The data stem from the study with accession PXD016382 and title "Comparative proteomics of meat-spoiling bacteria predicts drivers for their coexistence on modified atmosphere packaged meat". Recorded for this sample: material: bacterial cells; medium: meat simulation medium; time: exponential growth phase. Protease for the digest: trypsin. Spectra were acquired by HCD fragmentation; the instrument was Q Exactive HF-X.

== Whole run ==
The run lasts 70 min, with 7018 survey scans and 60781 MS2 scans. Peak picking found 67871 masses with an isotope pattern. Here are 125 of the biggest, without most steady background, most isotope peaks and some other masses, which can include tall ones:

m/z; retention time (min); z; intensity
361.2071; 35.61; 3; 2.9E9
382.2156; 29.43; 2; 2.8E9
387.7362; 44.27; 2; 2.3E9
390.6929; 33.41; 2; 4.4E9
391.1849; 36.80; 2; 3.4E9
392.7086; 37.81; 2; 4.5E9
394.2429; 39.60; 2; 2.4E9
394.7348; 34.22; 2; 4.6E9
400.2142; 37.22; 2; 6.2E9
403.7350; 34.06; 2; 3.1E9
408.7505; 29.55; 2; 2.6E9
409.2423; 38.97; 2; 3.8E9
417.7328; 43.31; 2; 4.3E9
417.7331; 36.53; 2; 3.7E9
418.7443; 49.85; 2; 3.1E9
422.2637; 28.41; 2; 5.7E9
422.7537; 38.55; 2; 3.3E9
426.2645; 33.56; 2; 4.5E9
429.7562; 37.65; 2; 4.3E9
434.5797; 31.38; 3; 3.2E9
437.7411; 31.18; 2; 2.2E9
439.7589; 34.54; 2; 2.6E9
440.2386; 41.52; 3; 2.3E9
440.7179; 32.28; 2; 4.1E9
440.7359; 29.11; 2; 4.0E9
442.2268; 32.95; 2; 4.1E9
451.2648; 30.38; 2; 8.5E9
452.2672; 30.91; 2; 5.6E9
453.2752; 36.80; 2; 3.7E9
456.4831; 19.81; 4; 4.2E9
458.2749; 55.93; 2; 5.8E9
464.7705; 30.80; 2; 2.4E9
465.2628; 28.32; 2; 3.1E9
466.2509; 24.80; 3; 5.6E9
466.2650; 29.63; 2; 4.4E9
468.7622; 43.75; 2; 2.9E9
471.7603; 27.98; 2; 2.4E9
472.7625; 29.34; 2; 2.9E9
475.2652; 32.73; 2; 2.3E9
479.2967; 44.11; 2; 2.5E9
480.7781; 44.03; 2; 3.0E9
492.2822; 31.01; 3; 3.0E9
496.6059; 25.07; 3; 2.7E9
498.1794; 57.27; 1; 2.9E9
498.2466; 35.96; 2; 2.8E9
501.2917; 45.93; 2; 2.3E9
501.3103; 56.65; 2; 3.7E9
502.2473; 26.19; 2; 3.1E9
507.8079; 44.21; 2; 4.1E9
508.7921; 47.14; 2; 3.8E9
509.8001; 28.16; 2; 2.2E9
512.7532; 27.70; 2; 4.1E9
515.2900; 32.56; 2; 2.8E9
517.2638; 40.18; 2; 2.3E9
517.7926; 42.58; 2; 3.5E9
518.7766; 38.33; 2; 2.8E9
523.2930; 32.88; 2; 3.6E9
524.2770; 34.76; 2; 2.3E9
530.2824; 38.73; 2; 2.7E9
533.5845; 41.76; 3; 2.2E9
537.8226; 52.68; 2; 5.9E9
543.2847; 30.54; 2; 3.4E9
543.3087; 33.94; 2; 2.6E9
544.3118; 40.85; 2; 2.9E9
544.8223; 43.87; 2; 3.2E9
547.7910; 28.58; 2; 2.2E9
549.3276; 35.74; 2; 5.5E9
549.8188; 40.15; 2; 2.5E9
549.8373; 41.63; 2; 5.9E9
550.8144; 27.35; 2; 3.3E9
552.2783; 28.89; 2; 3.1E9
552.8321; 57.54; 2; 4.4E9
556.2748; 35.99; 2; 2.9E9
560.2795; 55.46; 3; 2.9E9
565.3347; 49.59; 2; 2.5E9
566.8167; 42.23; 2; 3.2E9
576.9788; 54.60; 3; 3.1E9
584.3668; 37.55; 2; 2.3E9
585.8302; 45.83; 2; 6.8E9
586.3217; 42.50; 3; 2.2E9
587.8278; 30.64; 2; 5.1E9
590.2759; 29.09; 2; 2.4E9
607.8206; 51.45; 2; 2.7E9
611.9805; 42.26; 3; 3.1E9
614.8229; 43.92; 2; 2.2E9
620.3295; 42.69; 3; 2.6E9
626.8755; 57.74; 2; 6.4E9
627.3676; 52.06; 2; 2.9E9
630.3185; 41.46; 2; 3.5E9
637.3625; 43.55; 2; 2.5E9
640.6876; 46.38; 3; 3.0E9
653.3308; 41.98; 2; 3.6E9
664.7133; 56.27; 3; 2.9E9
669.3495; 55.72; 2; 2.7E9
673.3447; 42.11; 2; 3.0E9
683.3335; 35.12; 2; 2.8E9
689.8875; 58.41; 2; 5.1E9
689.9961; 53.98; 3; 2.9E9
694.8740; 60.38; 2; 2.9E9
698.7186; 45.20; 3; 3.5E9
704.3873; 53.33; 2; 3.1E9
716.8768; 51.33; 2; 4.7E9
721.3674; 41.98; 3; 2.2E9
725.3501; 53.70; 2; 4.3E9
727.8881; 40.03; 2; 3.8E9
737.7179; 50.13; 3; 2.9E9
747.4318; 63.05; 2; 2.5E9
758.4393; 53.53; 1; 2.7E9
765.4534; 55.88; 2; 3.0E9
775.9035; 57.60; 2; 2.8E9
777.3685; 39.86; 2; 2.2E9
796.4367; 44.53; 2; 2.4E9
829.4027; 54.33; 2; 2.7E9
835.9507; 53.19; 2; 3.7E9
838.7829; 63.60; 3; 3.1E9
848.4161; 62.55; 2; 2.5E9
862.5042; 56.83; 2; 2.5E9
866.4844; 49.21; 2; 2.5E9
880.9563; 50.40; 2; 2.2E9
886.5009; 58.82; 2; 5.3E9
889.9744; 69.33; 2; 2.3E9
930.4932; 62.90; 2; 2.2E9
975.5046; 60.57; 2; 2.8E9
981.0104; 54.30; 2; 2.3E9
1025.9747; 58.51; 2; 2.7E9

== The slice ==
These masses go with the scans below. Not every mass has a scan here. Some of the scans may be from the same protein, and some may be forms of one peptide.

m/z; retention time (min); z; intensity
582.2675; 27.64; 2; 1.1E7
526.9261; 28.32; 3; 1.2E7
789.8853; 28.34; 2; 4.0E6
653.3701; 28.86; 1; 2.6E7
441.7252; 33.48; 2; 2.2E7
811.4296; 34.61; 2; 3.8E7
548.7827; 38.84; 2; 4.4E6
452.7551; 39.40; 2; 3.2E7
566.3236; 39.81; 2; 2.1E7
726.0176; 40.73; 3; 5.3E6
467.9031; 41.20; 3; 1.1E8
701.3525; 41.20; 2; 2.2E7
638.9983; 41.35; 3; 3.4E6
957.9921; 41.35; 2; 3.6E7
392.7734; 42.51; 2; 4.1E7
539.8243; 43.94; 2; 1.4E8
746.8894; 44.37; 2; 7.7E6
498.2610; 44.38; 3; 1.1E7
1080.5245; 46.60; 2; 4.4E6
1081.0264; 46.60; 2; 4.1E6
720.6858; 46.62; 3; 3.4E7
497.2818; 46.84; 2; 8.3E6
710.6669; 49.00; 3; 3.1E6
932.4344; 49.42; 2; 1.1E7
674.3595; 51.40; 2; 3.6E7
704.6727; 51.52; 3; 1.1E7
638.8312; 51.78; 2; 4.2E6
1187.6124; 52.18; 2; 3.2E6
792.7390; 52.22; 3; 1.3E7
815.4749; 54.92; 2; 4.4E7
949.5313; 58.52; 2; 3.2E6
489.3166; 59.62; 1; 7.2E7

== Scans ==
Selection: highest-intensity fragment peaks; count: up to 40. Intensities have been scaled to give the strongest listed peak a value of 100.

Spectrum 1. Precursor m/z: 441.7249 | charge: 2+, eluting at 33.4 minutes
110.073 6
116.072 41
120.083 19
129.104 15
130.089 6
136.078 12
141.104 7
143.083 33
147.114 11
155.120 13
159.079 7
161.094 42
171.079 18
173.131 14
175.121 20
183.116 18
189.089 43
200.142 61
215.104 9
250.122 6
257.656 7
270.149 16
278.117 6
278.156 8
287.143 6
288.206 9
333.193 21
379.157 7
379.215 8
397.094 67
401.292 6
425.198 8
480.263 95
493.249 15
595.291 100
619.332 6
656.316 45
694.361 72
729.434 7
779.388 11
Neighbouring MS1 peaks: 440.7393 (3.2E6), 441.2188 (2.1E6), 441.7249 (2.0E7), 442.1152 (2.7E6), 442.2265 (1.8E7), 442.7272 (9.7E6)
Assignments:
  175.12 y1 +R
  333.19 y3 +GT
  480.26 y4 +F
  595.29 y5 +D
  694.36 y6 +V
  189.09 b2 +ST
  171.08 b2-H2O
  270.15 b3-H2O
  161.09 a2
  159.08 internal GT
  215.10 internal VD
  120.08 F immonium
Assignment: STVDFGTR, near certain
From: Class I SAM-dependent methyltransferase (KII88_08730, A0AB35G1G1)

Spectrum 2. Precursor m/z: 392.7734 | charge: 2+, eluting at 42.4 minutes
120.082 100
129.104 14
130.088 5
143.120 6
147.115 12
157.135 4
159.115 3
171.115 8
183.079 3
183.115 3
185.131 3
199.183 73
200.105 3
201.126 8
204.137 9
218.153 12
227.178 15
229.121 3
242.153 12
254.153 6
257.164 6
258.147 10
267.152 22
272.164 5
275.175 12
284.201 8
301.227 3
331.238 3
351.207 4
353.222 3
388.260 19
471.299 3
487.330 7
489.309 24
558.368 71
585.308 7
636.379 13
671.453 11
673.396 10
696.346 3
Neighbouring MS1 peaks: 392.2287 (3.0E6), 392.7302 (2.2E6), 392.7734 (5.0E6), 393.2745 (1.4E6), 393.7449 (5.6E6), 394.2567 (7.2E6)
Assignments:
  147.12 y1 +K
  275.18 y2 +Q
  388.26 y3 +I
  487.33 y4 +V
  558.37 y5 +A
  671.45 y6 +L
  227.18 b2 +LL
  129.10 y1-H2O
  130.09 y1-NH3
  257.16 y2-H2O
  258.15 y2-NH3
  199.18 a2
  143.12 internal AV-CO
  157.14 internal LA-CO
  171.12 internal AV
  185.13 internal LA
  242.15 internal IQ
  284.20 internal LAV
Assignment: LLAVIQK, toss-up; or LIAVLQK, toss-up
The sequence fits with Ile and with Leu.
From: Class I SAM-dependent methyltransferase (KII88_08730, A0AB35G1G1)

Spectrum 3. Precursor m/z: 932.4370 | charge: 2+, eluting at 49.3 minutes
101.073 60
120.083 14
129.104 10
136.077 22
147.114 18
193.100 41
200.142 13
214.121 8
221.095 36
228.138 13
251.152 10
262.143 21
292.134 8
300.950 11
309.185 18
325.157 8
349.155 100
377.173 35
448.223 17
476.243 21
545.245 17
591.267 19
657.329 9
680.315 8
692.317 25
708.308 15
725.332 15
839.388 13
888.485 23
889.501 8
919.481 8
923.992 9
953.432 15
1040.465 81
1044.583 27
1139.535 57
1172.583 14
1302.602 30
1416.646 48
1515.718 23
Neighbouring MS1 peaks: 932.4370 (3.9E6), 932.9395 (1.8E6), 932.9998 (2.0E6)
Assignments:
  147.11 y1 +K
  262.14 y2 +D
  377.17 y3 +D
  476.24 y4 +V
  591.27 y5 +D
  692.32 y6 +T
  839.39 y7 +F
  953.43 y8 +N
  1040.47 y9 +S
  1139.54 y10 +V
  1302.60 y11 +Y
  1416.65 y12 +N
  1515.72 y13 +V
  221.10 b2 +GY
  349.16 b3 +Q
  448.22 b4 +V
  725.33 b6 +NY
  129.10 y1-H2O
  545.25 b5-NH3
  708.31 b6-NH3
  193.10 a2
  200.14 internal QV-CO
  214.12 internal VN
  228.14 internal QV
  292.13 internal YQ
  101.07 Q immonium
  120.08 F immonium
  136.08 Y immonium
Assignment: GYQVNYVSNFTDVDDK, near certain
From: Cysteine--tRNA ligase (cysS, A0AB35FZW8)

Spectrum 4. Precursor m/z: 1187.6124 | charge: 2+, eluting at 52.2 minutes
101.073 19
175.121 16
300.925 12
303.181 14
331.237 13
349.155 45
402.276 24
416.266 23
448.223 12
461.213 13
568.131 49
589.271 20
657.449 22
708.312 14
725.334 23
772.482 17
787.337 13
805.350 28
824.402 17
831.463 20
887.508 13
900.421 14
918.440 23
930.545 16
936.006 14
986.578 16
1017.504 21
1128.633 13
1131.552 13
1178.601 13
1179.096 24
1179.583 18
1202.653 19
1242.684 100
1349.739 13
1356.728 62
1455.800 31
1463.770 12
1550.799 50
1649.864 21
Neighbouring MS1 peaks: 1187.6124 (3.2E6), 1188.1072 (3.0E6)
Relative to scan 3, this peptide measures about 510.35 Da heavier. Recurring here: that scan's b3, b4 and b6. Moved by the same mass: that scan's y1 to 657.45 (y5 here), y2 to 772.48 (y6 here), y3 to 887.51 (y7 here), y4 to 986.58 (y8 here), y6 to 1202.65 (y10 here).
Assignments:
  175.12 y1 +R
  303.18 y2 +Q
  416.27 y3 +I
  657.45 y5 +KI
  772.48 y6 +D
  887.51 y7 +D
  986.58 y8 +V
  1202.65 y10 +TD
  1463.77 y12 +NF
  1550.80 y13 +S
  1649.86 y14 +V
  349.16 b3 +GYQ
  448.22 b4 +V
  725.33 b6 +NY
  824.40 b7 +V
  708.31 b6-NH3
  1178.60 p-H2O++
  1179.10 p-NH3++
  101.07 Q immonium
Assignment: GYQVNYVSNFTDVDDKIIQR, very likely
From: Cysteine--tRNA ligase (cysS, A0AB35FZW8)
Another precursor seems to contribute: ALEM(+15.99)GATDIVNPSQVNDTVAAIK, 2+, precursor 1187.11. Ions: y3 331.24, y4 402.28, b4 461.21, b6 589.27, b8 805.35, y8 831.46, b9 918.44, b10 1017.50, b11 1131.55, y12 1242.68, y13 1356.73, y14 1455.80

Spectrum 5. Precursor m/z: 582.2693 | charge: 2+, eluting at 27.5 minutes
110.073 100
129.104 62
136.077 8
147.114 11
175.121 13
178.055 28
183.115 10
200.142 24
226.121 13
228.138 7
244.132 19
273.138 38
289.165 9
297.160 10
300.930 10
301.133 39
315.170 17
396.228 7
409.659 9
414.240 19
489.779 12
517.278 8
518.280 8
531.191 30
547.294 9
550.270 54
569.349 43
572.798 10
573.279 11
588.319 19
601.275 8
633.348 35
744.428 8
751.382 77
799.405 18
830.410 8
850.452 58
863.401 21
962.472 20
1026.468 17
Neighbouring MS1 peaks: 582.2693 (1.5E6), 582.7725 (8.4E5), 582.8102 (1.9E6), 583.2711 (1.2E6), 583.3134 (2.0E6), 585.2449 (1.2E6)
Assignments:
  175.12 y1 +R
  633.35 y5
  863.40 y7 +DD
  1026.47 y8 +Y
  301.13 b2 +HY
  531.19 b4 +DD
  518.28 y4-H2O
  569.35 y5-CH4SO
  799.41 y7-CH4SO
  962.47 y8-CH4SO
  273.14 a2
  550.27 p-CH4SO++
  110.07 H immonium
  136.08 Y immonium
Assignment: HYDDPM(+15.99)TIR, near certain
From: Cysteine--tRNA ligase (cysS, A0AB35FZW8)

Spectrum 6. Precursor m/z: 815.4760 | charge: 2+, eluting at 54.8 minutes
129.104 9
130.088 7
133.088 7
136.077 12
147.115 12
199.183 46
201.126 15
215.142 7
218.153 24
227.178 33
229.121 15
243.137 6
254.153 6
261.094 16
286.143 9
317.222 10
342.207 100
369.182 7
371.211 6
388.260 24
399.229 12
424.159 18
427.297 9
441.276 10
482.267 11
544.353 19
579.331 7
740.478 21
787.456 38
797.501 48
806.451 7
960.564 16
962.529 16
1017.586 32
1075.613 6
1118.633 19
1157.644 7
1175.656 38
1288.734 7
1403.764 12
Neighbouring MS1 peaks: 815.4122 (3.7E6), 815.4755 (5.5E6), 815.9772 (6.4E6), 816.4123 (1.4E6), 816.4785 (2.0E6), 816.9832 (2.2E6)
Assignments:
  147.12 y1 +K
  218.15 y2 +A
  317.22 y3 +V
  388.26 y4 +A
  544.35 y6 +GV
  740.48 y8 +PV
  797.50 y9 +G
  960.56 y10 +Y
  1017.59 y11 +G
  1118.63 y12 +T
  1175.66 y13 +G
  1288.73 y14 +L
  1403.76 y15 +D
  227.18 b2 +IL
  342.21 b3 +D
  129.10 y1-H2O
  130.09 y1-NH3
  201.13 y2-NH3
  1157.64 y13-H2O
  579.33 y13-H2O++
  199.18 a2
  229.12 internal LD
  254.15 internal GPV
  286.14 internal DLG
  399.23 internal LDLG
  136.08 Y immonium
Assignment: ILDLGTGYGPVGVAVAK, near certain
From: Class I SAM-dependent methyltransferase (KII88_08730, A0AB35G1G1)

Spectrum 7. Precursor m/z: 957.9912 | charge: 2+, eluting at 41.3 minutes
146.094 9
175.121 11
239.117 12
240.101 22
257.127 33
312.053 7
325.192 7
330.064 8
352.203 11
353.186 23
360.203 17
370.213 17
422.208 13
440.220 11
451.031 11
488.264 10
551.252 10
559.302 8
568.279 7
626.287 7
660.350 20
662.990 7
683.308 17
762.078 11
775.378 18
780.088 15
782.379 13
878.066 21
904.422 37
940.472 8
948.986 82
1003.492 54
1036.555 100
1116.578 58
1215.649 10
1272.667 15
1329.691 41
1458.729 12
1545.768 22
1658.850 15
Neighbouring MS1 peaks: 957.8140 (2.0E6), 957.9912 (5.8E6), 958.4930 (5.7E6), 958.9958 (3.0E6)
Assignments:
  175.12 y1 +R
  360.20 y3 +GQ
  488.26 y4 +Q
  559.30 y5 +A
  660.35 y6 +T
  775.38 y7 +D
  904.42 y8 +E
  1003.49 y9 +V
  1116.58 y10 +I
  1215.65 y11 +V
  1272.67 y12 +G
  1329.69 y13 +G
  1458.73 y14 +E
  1545.77 y15 +S
  1658.85 y16 +L
  257.13 b2 +QQ
  370.21 b3 +L
  239.12 b2-H2O
  240.10 b2-NH3
  352.20 b3-H2O
  353.19 b3-NH3
  440.22 b4-NH3
  568.28 b5-H2O
  626.29 b6-NH3
  683.31 b7-NH3
  782.38 b8-NH3
  948.99 p-H2O++
Assignment: QQLSEGGVIVEDTAQGQR, near certain
From: Cysteine--tRNA ligase (cysS, A0AB35FZW8)

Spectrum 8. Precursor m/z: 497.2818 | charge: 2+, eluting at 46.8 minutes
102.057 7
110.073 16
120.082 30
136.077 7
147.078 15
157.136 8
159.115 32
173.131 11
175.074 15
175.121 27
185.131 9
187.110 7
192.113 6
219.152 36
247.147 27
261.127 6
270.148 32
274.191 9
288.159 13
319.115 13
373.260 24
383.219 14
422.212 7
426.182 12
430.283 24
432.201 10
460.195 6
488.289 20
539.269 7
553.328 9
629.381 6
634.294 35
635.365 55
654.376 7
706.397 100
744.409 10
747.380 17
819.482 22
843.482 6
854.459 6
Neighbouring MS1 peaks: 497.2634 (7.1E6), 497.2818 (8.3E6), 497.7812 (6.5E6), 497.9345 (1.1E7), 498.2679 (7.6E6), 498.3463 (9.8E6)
Assignments:
  175.12 y1 +R
  274.19 y2 +V
  373.26 y3 +V
  488.29 y4 +D
  635.37 y5 +F
  706.40 y6 +A
  819.48 y7 +I
  175.07 b2 +SS
  288.16 b3 +I
  270.15 b3-H2O
  147.08 a2
  157.14 internal IA-CO
  185.13 internal IA
  120.08 F immonium
Assignment: SSIAFDVVR, very likely
From: Cysteine--tRNA ligase (cysS, A0AB35FZW8)

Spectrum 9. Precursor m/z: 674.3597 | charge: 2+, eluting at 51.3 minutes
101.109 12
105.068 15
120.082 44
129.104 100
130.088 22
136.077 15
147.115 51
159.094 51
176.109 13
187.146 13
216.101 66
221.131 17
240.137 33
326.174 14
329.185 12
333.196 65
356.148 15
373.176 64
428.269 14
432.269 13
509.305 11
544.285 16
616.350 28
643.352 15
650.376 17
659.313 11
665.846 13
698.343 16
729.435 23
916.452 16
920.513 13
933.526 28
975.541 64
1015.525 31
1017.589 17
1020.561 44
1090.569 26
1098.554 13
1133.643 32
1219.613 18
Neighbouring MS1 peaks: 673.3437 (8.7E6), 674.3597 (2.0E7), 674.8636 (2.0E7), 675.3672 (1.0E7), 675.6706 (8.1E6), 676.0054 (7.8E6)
Assignments:
  147.12 y1 +K
  333.20 y2 +W
  432.27 y3 +V
  650.38 y5 +FA
  975.54 y8 +PID
  1090.57 y9 +D
  1219.61 y10 +E
  373.18 b3 +KED
  698.34 b6 +PID
  916.45 b8 +FA
  1015.53 b9 +V
  129.10 y1-H2O
  130.09 y1-NH3
  240.14 b2-H2O
  356.15 b3-NH3
  101.11 a1
  665.85 p-NH3++
  326.17 internal DPI
  544.29 internal PIDFA
  643.35 internal PIDFAV
  120.08 F immonium
  159.09 W immonium
Assignment: KEDPIDFAVWK, near certain
From: Cysteine--tRNA ligase (cysS, A0AB35FZW8)

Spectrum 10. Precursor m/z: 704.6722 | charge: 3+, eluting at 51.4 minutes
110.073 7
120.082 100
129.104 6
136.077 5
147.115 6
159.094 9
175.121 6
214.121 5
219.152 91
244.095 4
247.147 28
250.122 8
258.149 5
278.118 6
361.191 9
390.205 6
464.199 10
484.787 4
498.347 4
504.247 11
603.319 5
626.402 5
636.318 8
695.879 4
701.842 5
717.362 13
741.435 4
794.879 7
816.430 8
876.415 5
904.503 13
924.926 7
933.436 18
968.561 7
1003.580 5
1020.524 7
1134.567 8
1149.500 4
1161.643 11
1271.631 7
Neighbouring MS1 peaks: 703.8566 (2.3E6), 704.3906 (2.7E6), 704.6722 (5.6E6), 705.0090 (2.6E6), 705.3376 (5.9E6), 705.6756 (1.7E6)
Assignments:
  147.12 y1 +K
  390.21 y3 +NE
  504.25 y4 +N
  603.32 y5 +V
  717.36 y6 +N
  816.43 y7 +V
  1020.52 y9 +GF
  1134.57 y10 +N
  1271.63 y11 +H
  636.32 y11++
  701.84 y12++ +M
  794.88 y13++ +W
  876.42 y14++ +Y
  933.44 y15++ +N
  247.15 b2 +FV
  361.19 b3 +N
  1149.50 b9
  129.10 y1-H2O
  258.15 y2-H2O
  924.93 y15-NH3++
  219.15 a2
  214.12 internal VN
  244.10 internal NE
  250.12 internal NY-CO
  278.12 internal NY
  464.20 internal NYW
  110.07 H immonium
  120.08 F immonium
  136.08 Y immonium
  159.09 W immonium
Assignment: FVNYWMHNGFVNVNNEK, near certain
From: Cysteine--tRNA ligase (cysS, A0AB35FZW8)

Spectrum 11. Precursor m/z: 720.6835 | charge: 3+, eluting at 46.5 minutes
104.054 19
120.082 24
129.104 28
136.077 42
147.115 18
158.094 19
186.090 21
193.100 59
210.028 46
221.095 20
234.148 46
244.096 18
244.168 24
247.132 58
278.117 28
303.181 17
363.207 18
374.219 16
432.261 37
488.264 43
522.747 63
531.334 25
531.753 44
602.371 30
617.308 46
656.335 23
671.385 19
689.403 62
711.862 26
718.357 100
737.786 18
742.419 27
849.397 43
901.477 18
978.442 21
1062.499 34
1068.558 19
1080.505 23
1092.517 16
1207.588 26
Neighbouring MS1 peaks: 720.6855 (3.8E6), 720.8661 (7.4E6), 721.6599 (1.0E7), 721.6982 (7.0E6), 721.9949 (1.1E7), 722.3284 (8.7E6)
Assignments:
  303.18 y3 +AGR
  374.22 y4 +A
  488.26 y5 +N
  617.31 y6 +E
  718.36 y7 +T
  849.40 y8 +M
  978.44 y9 +E
  221.10 b2 +GY
  278.12 b3 +G
  1068.56 b10
  158.09 y1-NH3
  193.10 a2
  104.05 M immonium
  136.08 Y immonium
Assignment: GYGILAHQDLNEMTENAAGR, near certain
From: Cysteine--tRNA ligase (cysS, A0AB35FZW8)

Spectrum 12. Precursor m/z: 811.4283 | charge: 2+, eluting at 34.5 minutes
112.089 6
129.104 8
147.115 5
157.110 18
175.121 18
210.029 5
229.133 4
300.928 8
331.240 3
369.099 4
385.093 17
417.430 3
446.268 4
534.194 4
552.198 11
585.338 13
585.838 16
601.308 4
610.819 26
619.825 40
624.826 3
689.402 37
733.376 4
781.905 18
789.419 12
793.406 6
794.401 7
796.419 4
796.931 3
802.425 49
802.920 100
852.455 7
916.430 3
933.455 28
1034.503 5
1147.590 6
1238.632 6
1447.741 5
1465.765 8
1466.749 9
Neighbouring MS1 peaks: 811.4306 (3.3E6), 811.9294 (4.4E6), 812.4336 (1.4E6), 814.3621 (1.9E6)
Assignments:
  175.12 y1 +R
  689.40 y6
  733.38 y13++
  933.46 b8
  1034.50 b9 +T
  1147.59 b10 +L
  624.83 b11++ +T
  1447.74 b13 +QA
  157.11 y1-H2O
  229.13 y2-NH3
  916.43 b8-NH3
  802.43 p-H2O++
  802.92 p-NH3++
  112.09 R-NH3 immonium
Assignment: RPINYSSDTLTQAR, very likely
From: Cysteine--tRNA ligase (cysS, A0AB35FZW8)

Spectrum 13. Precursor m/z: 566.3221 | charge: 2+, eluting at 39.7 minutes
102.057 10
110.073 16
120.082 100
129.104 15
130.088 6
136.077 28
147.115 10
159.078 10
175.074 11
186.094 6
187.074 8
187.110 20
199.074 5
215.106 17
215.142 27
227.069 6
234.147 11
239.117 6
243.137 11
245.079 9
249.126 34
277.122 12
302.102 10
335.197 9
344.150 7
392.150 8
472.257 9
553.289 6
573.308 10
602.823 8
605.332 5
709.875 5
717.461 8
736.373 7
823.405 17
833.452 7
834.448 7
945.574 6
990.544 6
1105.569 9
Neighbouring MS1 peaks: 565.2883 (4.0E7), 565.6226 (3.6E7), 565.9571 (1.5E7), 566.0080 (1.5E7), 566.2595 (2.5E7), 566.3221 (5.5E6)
Assignments:
  147.12 y1 +K
  717.46 y6
  945.57 y8 +DL
  187.07 b2 +DA
  302.10 b3 +D
  129.10 y1-H2O
  130.09 y1-NH3
  159.08 a2
  102.06 E immonium
Assignment: DADLEVTIKK, very likely
From: Cysteine--tRNA ligase (cysS, A0AB35FZW8)
Another precursor seems to contribute: IEDSGYMSHDGFVSYTHTSK, 4+, precursor 566.01. Ions: y2 234.15, b2 243.14, y3 335.20, y4 472.26, y5 573.31, y6 736.37, y7 823.41

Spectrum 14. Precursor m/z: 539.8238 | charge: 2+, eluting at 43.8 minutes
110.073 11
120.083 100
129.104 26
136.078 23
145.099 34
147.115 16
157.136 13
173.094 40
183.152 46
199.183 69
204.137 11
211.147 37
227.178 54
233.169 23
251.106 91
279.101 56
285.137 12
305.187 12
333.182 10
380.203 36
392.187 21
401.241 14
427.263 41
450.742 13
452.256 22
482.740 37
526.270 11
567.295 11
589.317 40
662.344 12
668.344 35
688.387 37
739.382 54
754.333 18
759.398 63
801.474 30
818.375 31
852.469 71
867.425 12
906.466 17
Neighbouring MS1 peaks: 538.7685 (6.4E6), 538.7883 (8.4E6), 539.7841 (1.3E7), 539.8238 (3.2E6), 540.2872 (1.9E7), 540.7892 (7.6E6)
Assignments:
  567.30 y4
  668.34 y5 +T
  739.38 y6 +A
  852.47 y7 +L
  227.18 b2 +LL
  199.18 a2
  136.08 Y immonium
Assignment: LLLATTQYR, near certain
From: Cysteine--tRNA ligase (cysS, A0AB35FZW8)
Another precursor seems to contribute: TAFPTLDGEK, 2+, precursor 539.78. Ions: y1 147.12, b2 173.09, y3 333.18, y6 662.34, y7 759.40, y8 906.47

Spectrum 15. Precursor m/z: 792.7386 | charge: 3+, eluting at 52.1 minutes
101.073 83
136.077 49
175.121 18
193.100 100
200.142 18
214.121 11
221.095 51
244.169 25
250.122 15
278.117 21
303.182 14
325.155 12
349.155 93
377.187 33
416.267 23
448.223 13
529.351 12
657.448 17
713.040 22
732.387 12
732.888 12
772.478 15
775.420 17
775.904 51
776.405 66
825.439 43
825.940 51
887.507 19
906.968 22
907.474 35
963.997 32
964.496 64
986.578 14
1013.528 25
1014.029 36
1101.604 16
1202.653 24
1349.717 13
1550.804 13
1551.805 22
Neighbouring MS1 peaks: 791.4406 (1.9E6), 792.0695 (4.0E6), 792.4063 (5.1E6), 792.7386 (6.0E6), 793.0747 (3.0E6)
Assignments:
  175.12 y1 +R
  303.18 y2 +Q
  416.27 y3 +I
  529.35 y4 +I
  657.45 y5 +K
  772.48 y6 +D
  887.51 y7 +D
  986.58 y8 +V
  1101.60 y9 +D
  1202.65 y10 +T
  1349.72 y11 +F
  732.39 y12++ +N
  1550.80 y13 +S
  775.90 y13++
  825.44 y14++ +V
  906.97 y15++ +Y
  964.00 y16++ +N
  1013.53 y17++ +V
  221.10 b2 +GY
  349.16 b3 +Q
  448.22 b4 +V
  193.10 a2
  214.12 internal VN
  250.12 internal NY-CO
  278.12 internal NY
  377.19 internal VNY
  101.07 Q immonium
  136.08 Y immonium
  732.89 y12++ iso1
  776.41 y13++ iso1
  825.94 y14++ iso1
  907.47 y15++ iso1
  964.50 y16++ iso1
  1014.03 y17++ iso1
  1551.81 y13 iso1
Assignment: GYQVNYVSNFTDVDDKIIQR at M+2, near certain
From: Cysteine--tRNA ligase (cysS, A0AB35FZW8)

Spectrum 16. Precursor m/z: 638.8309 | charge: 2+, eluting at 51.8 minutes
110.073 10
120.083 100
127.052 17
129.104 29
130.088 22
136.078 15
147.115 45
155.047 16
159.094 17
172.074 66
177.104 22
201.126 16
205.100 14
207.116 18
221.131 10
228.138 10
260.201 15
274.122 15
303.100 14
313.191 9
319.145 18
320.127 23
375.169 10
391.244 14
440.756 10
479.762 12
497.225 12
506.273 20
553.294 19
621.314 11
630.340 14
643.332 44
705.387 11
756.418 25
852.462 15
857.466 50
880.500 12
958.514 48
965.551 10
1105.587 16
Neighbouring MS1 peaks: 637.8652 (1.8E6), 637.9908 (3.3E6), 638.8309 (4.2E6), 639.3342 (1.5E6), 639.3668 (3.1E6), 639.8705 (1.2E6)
Assignments:
  147.12 y1 +K
  260.20 y2 +L
  391.24 y3 +M
  506.27 y4 +D
  643.33 y5 +H
  756.42 y6 +I
  857.47 y7 +T
  958.51 y8 +T
  479.76 y8++
  1105.59 y9 +F
  553.29 y9++
  172.07 b2 +GN
  319.15 b3 +F
  129.10 y1-H2O
  130.09 y1-NH3
  155.05 b2-NH3
  497.23 internal IHDM
  110.07 H immonium
  120.08 F immonium
Assignment: GNFTTIHDMLK, near certain
From: Cysteine--tRNA ligase (cysS, A0AB35FZW8)

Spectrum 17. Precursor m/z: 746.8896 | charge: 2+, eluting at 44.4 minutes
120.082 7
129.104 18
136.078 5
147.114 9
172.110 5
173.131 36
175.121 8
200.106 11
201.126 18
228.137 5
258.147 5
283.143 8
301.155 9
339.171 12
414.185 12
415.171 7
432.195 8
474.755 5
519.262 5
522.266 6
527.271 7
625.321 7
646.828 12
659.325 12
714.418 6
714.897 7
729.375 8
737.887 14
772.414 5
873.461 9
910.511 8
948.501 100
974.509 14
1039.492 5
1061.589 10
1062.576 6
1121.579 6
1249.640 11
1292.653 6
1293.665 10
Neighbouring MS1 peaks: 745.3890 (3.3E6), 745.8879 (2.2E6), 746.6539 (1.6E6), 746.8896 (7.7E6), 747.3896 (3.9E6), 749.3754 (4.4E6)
Assignments:
  147.11 y1 +K
  522.27 y4 +DM(+15.99)L
  659.33 y5 +H
  772.41 y6 +I
  873.46 y7 +T
  974.51 y8 +T
  1121.58 y9 +F
  1292.65 y11 +GN
  646.83 y11++
  201.13 b2 +SL
  258.15 b3 +G
  519.26 b5 +NF
  129.10 y1-H2O
  910.51 y8-CH4SO
  173.13 a2
  737.89 p-H2O++
  120.08 F immonium
Assignment: SLGNFTTIHDM(+15.99)LK, near certain
From: Cysteine--tRNA ligase (cysS, A0AB35FZW8)

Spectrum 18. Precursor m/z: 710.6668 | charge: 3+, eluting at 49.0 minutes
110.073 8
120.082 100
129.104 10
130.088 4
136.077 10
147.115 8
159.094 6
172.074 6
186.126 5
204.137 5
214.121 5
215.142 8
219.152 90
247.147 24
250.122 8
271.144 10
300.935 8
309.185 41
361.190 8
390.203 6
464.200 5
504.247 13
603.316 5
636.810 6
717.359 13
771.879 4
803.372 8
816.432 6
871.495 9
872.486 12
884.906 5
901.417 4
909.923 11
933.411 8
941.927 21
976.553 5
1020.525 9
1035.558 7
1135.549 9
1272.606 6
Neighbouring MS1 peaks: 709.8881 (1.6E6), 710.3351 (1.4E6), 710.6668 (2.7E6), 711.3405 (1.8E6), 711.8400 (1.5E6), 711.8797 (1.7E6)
Assignments:
  147.12 y1 +K
  390.20 y3 +NE
  504.25 y4 +N
  603.32 y5 +V
  717.36 y6 +N
  816.43 y7 +V
  1020.53 y9 +GF
  1135.55 y10 +N(+0.98)
  1272.61 y11 +H
  636.81 y11++
  803.37 y13++ +WM(+15.99)
  884.91 y14++ +Y
  941.93 y15++ +N
  247.15 b2 +FV
  361.19 b3 +N
  129.10 y1-H2O
  130.09 y1-NH3
  909.92 y15-CH4SO++
  933.41 y15-NH3++
  219.15 a2
  186.13 internal VN-CO
  214.12 internal VN
  464.20 internal NYW
  110.07 H immonium
  120.08 F immonium
  136.08 Y immonium
  159.09 W immonium
Assignment: FVNYWM(+15.99)HN(+0.98)GFVNVNNEK at M+1, very likely
From: Cysteine--tRNA ligase (cysS, A0AB35FZW8)

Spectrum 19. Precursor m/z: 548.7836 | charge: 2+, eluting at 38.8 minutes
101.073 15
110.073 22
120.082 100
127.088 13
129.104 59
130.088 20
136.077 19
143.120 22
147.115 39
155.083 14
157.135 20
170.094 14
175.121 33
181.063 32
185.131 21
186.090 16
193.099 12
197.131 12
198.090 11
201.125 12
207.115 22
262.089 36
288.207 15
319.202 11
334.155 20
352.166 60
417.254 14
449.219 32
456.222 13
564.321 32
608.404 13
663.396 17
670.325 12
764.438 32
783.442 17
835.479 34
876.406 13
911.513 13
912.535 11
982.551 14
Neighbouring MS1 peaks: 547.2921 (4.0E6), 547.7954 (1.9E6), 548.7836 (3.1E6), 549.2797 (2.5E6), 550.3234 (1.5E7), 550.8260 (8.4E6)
Assignments:
  147.12 y1 +K
  417.25 y4 +GNV
  564.32 y5 +F
  663.40 y6 +V
  764.44 y7 +T
  835.48 y8 +A
  262.09 b2 +NM(+15.99)
  129.10 y1-H2O
  130.09 y1-NH3
  198.09 b2-CH4SO
  120.08 F immonium
Assignment: NM(+15.99)ATVFGNVK, near certain
From: Class I SAM-dependent methyltransferase (KII88_08730, A0AB35G1G1)

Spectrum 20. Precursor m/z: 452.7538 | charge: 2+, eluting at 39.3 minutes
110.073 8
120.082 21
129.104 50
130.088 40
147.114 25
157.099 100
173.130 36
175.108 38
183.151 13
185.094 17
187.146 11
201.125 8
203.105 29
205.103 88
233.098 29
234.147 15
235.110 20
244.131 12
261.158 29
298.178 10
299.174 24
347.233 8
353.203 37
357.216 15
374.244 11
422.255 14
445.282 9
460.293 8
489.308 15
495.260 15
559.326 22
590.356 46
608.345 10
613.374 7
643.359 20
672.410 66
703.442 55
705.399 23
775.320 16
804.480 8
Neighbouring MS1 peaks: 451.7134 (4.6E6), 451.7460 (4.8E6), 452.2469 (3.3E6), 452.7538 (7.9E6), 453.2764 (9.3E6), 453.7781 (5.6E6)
Assignments:
  147.11 y1 +K
  261.16 y2 +N
  374.24 y3 +L
  445.28 y4 +A
  559.33 y5 +N
  672.41 y6 +L
  233.10 b2 +TM
  129.10 y1-H2O
  130.09 y1-NH3
  244.13 y2-NH3
  357.22 y3-NH3
  205.10 a2
  299.17 internal LNA
Assignment: TMLNALNK, near certain
From: Class I SAM-dependent methyltransferase (KII88_08730, A0AB35G1G1)
Another precursor seems to contribute: TTLTAAISK, 2+, precursor 453.27. Ions: b2 203.11, y2 234.15, y3 347.23, y5 489.31, y6 590.36, y7 703.44

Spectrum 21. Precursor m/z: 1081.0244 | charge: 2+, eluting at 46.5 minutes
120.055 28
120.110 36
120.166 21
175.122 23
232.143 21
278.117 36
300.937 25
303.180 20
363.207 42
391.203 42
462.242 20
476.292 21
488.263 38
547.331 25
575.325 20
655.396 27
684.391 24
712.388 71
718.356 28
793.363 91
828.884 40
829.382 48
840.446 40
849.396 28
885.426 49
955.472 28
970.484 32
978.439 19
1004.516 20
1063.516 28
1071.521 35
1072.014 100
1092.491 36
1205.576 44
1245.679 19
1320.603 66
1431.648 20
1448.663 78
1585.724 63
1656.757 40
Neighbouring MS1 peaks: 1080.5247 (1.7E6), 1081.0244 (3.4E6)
Assignments:
  175.12 y1 +R
  232.14 y2 +G
  303.18 y3 +A
  488.26 y5 +NA
  718.36 y7 +TE
  849.40 y8 +M
  978.44 y9 +E
  1092.49 y10 +N
  1205.58 y11 +L
  1320.60 y12 +D
  1448.66 y13 +Q
  1585.72 y14 +H
  793.36 y14++
  1656.76 y15 +A
  828.88 y15++
  885.43 y16++ +L
  970.48 y18++ +GI
  278.12 b3 +GYG
  391.20 b4 +I
  575.33 b6 +LA
  712.39 b7 +H
  840.45 b8 +Q
  955.47 b9 +D
  1431.65 y13-NH3
  363.21 a4
  547.33 a6
  684.39 a7
  1071.52 p-H2O++
  1072.01 p-NH3++
  829.38 y15++ iso1
Assignment: GYGILAHQDLNEMTENAAGR at M+1, near certain
From: Cysteine--tRNA ligase (cysS, A0AB35FZW8)

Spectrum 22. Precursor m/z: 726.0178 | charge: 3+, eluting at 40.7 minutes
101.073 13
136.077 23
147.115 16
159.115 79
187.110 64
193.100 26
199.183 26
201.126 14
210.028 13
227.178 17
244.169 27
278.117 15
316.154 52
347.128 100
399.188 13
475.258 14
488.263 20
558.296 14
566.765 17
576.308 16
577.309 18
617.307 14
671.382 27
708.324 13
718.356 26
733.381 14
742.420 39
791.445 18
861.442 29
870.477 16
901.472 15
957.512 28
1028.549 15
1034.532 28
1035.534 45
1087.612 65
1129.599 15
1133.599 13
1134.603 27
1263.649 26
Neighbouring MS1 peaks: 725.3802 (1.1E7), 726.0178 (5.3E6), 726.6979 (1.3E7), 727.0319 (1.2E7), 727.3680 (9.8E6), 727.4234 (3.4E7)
Against scan 11, the neutral mass is about 16.00 Da heavier. Shared peaks include that scan's b3, y5, y6 and y7.
Assignments:
  488.26 y5
  617.31 y6 +E
  718.36 y7 +T
  278.12 b3 +GYG
  193.10 a2
  136.08 Y immonium
Assignment: GYGILAHQDLNEM(+15.99)TENAAGR, toss-up
From: Cysteine--tRNA ligase (cysS, A0AB35FZW8), if the peptide is right

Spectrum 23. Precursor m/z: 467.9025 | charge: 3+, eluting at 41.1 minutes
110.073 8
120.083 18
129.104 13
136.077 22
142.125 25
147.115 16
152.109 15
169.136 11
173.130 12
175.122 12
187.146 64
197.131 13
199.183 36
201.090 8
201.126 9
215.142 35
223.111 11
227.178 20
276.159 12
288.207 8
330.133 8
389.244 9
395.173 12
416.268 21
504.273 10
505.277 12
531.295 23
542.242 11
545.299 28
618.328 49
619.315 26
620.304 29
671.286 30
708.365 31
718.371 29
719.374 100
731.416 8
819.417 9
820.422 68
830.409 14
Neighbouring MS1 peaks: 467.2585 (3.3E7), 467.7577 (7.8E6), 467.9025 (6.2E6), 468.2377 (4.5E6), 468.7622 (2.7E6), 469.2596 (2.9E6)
Assignments:
  175.12 y1 +R
  288.21 y2 +I
  416.27 y3 +Q
  531.30 y4 +D
  618.33 y5 +S
  731.42 y6 +L
  504.27 y8++ +FE
  395.17 b4
  542.24 b5 +F
  671.29 b6 +E
  110.07 H immonium
  120.08 F immonium
Assignment: AAHDFELSDQIR, near certain
From: Cysteine--tRNA ligase (cysS, A0AB35FZW8)

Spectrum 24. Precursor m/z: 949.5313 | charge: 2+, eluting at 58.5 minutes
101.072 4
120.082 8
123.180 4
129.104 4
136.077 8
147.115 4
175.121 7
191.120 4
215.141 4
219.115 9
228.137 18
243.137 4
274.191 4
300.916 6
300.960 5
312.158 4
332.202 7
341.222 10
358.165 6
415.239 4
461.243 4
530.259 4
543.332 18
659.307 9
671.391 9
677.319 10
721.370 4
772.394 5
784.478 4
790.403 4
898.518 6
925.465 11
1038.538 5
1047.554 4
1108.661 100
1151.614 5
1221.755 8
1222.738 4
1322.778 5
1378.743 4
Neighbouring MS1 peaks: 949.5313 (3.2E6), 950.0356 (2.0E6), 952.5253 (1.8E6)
Assignments:
  175.12 y1 +R
  274.19 y2 +V
  543.33 y5 +PAT
  671.39 y6 +Q
  784.48 y7 +I
  898.52 y8 +N
  1108.66 y10 +PL
  1221.76 y11 +L
  1322.78 y12 +T
  219.12 b2 +AF
  332.20 b3 +I
  461.24 b4 +E
  677.32 b6 +DT
  790.40 b7 +L
  659.31 b6-H2O
  772.39 b7-H2O
  191.12 a2
  215.14 internal TL
  228.14 internal LN
  243.14 internal IE
  341.22 internal LNI
  358.17 internal IED
  101.07 Q immonium
  120.08 F immonium
Assignment: AFIEDTLPLNIQPATVR, near certain
From: Cysteine--tRNA ligase (cysS, A0AB35FZW8)

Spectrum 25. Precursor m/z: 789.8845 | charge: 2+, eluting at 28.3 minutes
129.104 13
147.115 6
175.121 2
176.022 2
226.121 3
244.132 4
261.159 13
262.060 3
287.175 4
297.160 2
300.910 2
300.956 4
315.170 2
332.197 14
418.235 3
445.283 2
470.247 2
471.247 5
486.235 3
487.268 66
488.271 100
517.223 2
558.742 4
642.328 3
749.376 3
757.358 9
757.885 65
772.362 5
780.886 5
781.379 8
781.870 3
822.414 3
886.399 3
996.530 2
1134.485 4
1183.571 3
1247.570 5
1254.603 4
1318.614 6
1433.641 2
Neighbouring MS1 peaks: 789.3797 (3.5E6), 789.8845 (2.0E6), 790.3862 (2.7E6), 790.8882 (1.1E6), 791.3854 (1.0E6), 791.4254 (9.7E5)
Assignments:
  147.12 y1 +K
  261.16 y2 +N
  332.20 y3 +A
  445.28 y4 +I
  822.41 y7 +EM(+15.99)T
  486.24 b4
  642.33 b6 +GV
  757.36 b7 +D
  886.40 b8 +E
  517.22 b9++ +M(+15.99)
  1134.49 b10 +T
  1247.57 b11 +I
  1318.61 b12 +A
  129.10 y1-H2O
  244.13 y2-NH3
  315.17 y3-NH3
  558.74 b10-H2O++
  1183.57 b11-CH4SO
  1254.60 b12-CH4SO
  757.89 p-CH4SO++
  780.89 p-H2O++
  781.38 p-NH3++
Assignment: AREEGVDEM(+15.99)TIANK, near certain
From: Cysteine--tRNA ligase (cysS, A0AB35FZW8)

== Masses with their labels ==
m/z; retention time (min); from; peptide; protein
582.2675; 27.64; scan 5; HYDDPM(+15.99)TIR; cysS
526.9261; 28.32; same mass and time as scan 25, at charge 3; AREEGVDEM(+15.99)TIANK; cysS
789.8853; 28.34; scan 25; AREEGVDEM(+15.99)TIANK; cysS
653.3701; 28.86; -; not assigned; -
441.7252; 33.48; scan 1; STVDFGTR; Class I SAM-dependent methyltransferase (A0AB35G1G1)
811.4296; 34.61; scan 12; RPINYSSDTLTQAR; cysS
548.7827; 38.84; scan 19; NM(+15.99)ATVFGNVK; Class I SAM-dependent methyltransferase (A0AB35G1G1)
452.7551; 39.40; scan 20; TMLNALNK; Class I SAM-dependent methyltransferase (A0AB35G1G1)
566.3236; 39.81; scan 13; DADLEVTIKK; cysS
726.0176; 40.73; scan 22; GYGILAHQDLNEM(+15.99)TENAAGR (uncertain); cysS, if the peptide is right
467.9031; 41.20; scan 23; AAHDFELSDQIR; cysS
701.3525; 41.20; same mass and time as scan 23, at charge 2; AAHDFELSDQIR; cysS
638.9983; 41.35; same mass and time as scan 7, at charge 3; QQLSEGGVIVEDTAQGQR; cysS
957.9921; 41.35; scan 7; QQLSEGGVIVEDTAQGQR; cysS
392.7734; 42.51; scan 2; LLAVIQK (I or L uncertain); Class I SAM-dependent methyltransferase (A0AB35G1G1)
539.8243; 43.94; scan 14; LLLATTQYR; cysS
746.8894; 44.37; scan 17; SLGNFTTIHDM(+15.99)LK; cysS
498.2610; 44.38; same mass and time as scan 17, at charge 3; SLGNFTTIHDM(+15.99)LK; cysS
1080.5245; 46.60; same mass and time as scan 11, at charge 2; GYGILAHQDLNEMTENAAGR; cysS
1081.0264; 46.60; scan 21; GYGILAHQDLNEMTENAAGR at M+1; cysS
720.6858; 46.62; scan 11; GYGILAHQDLNEMTENAAGR; cysS
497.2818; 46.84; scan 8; SSIAFDVVR; cysS
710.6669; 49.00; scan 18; FVNYWM(+15.99)HN(+0.98)GFVNVNNEK at M+1; cysS
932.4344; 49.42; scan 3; GYQVNYVSNFTDVDDK; cysS
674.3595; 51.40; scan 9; KEDPIDFAVWK; cysS
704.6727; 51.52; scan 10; FVNYWMHNGFVNVNNEK; cysS
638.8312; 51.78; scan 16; GNFTTIHDMLK; cysS
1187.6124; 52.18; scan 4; GYQVNYVSNFTDVDDKIIQR; cysS
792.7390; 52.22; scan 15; GYQVNYVSNFTDVDDKIIQR at M+2; cysS
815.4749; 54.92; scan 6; ILDLGTGYGPVGVAVAK; Class I SAM-dependent methyltransferase (A0AB35G1G1)
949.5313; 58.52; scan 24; AFIEDTLPLNIQPATVR; cysS
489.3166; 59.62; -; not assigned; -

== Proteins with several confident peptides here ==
- Scans 1, 2, 6, 19 and 20: 5 peptides of Class I SAM-dependent methyltransferase (KII88_08730, A0AB35G1G1). These scans cover residues 48-63, 71-87, 167-173 and 183-192 of its 213 residues.
- Scans 3, 4, 5, 7, 8, 9, 10, 11, 12, 13, 14, 15, 16, 17, 18, 21, 23, 24 and 25: 16 peptides of Cysteine--tRNA ligase (cysS, A0AB35FZW8). These scans cover residues 43-51, 58-91, 95-111, 150-169, 178-188, 254-270, 274-318, 343-352 and 436-465 of its 469 residues. Scan 22 may belong here too.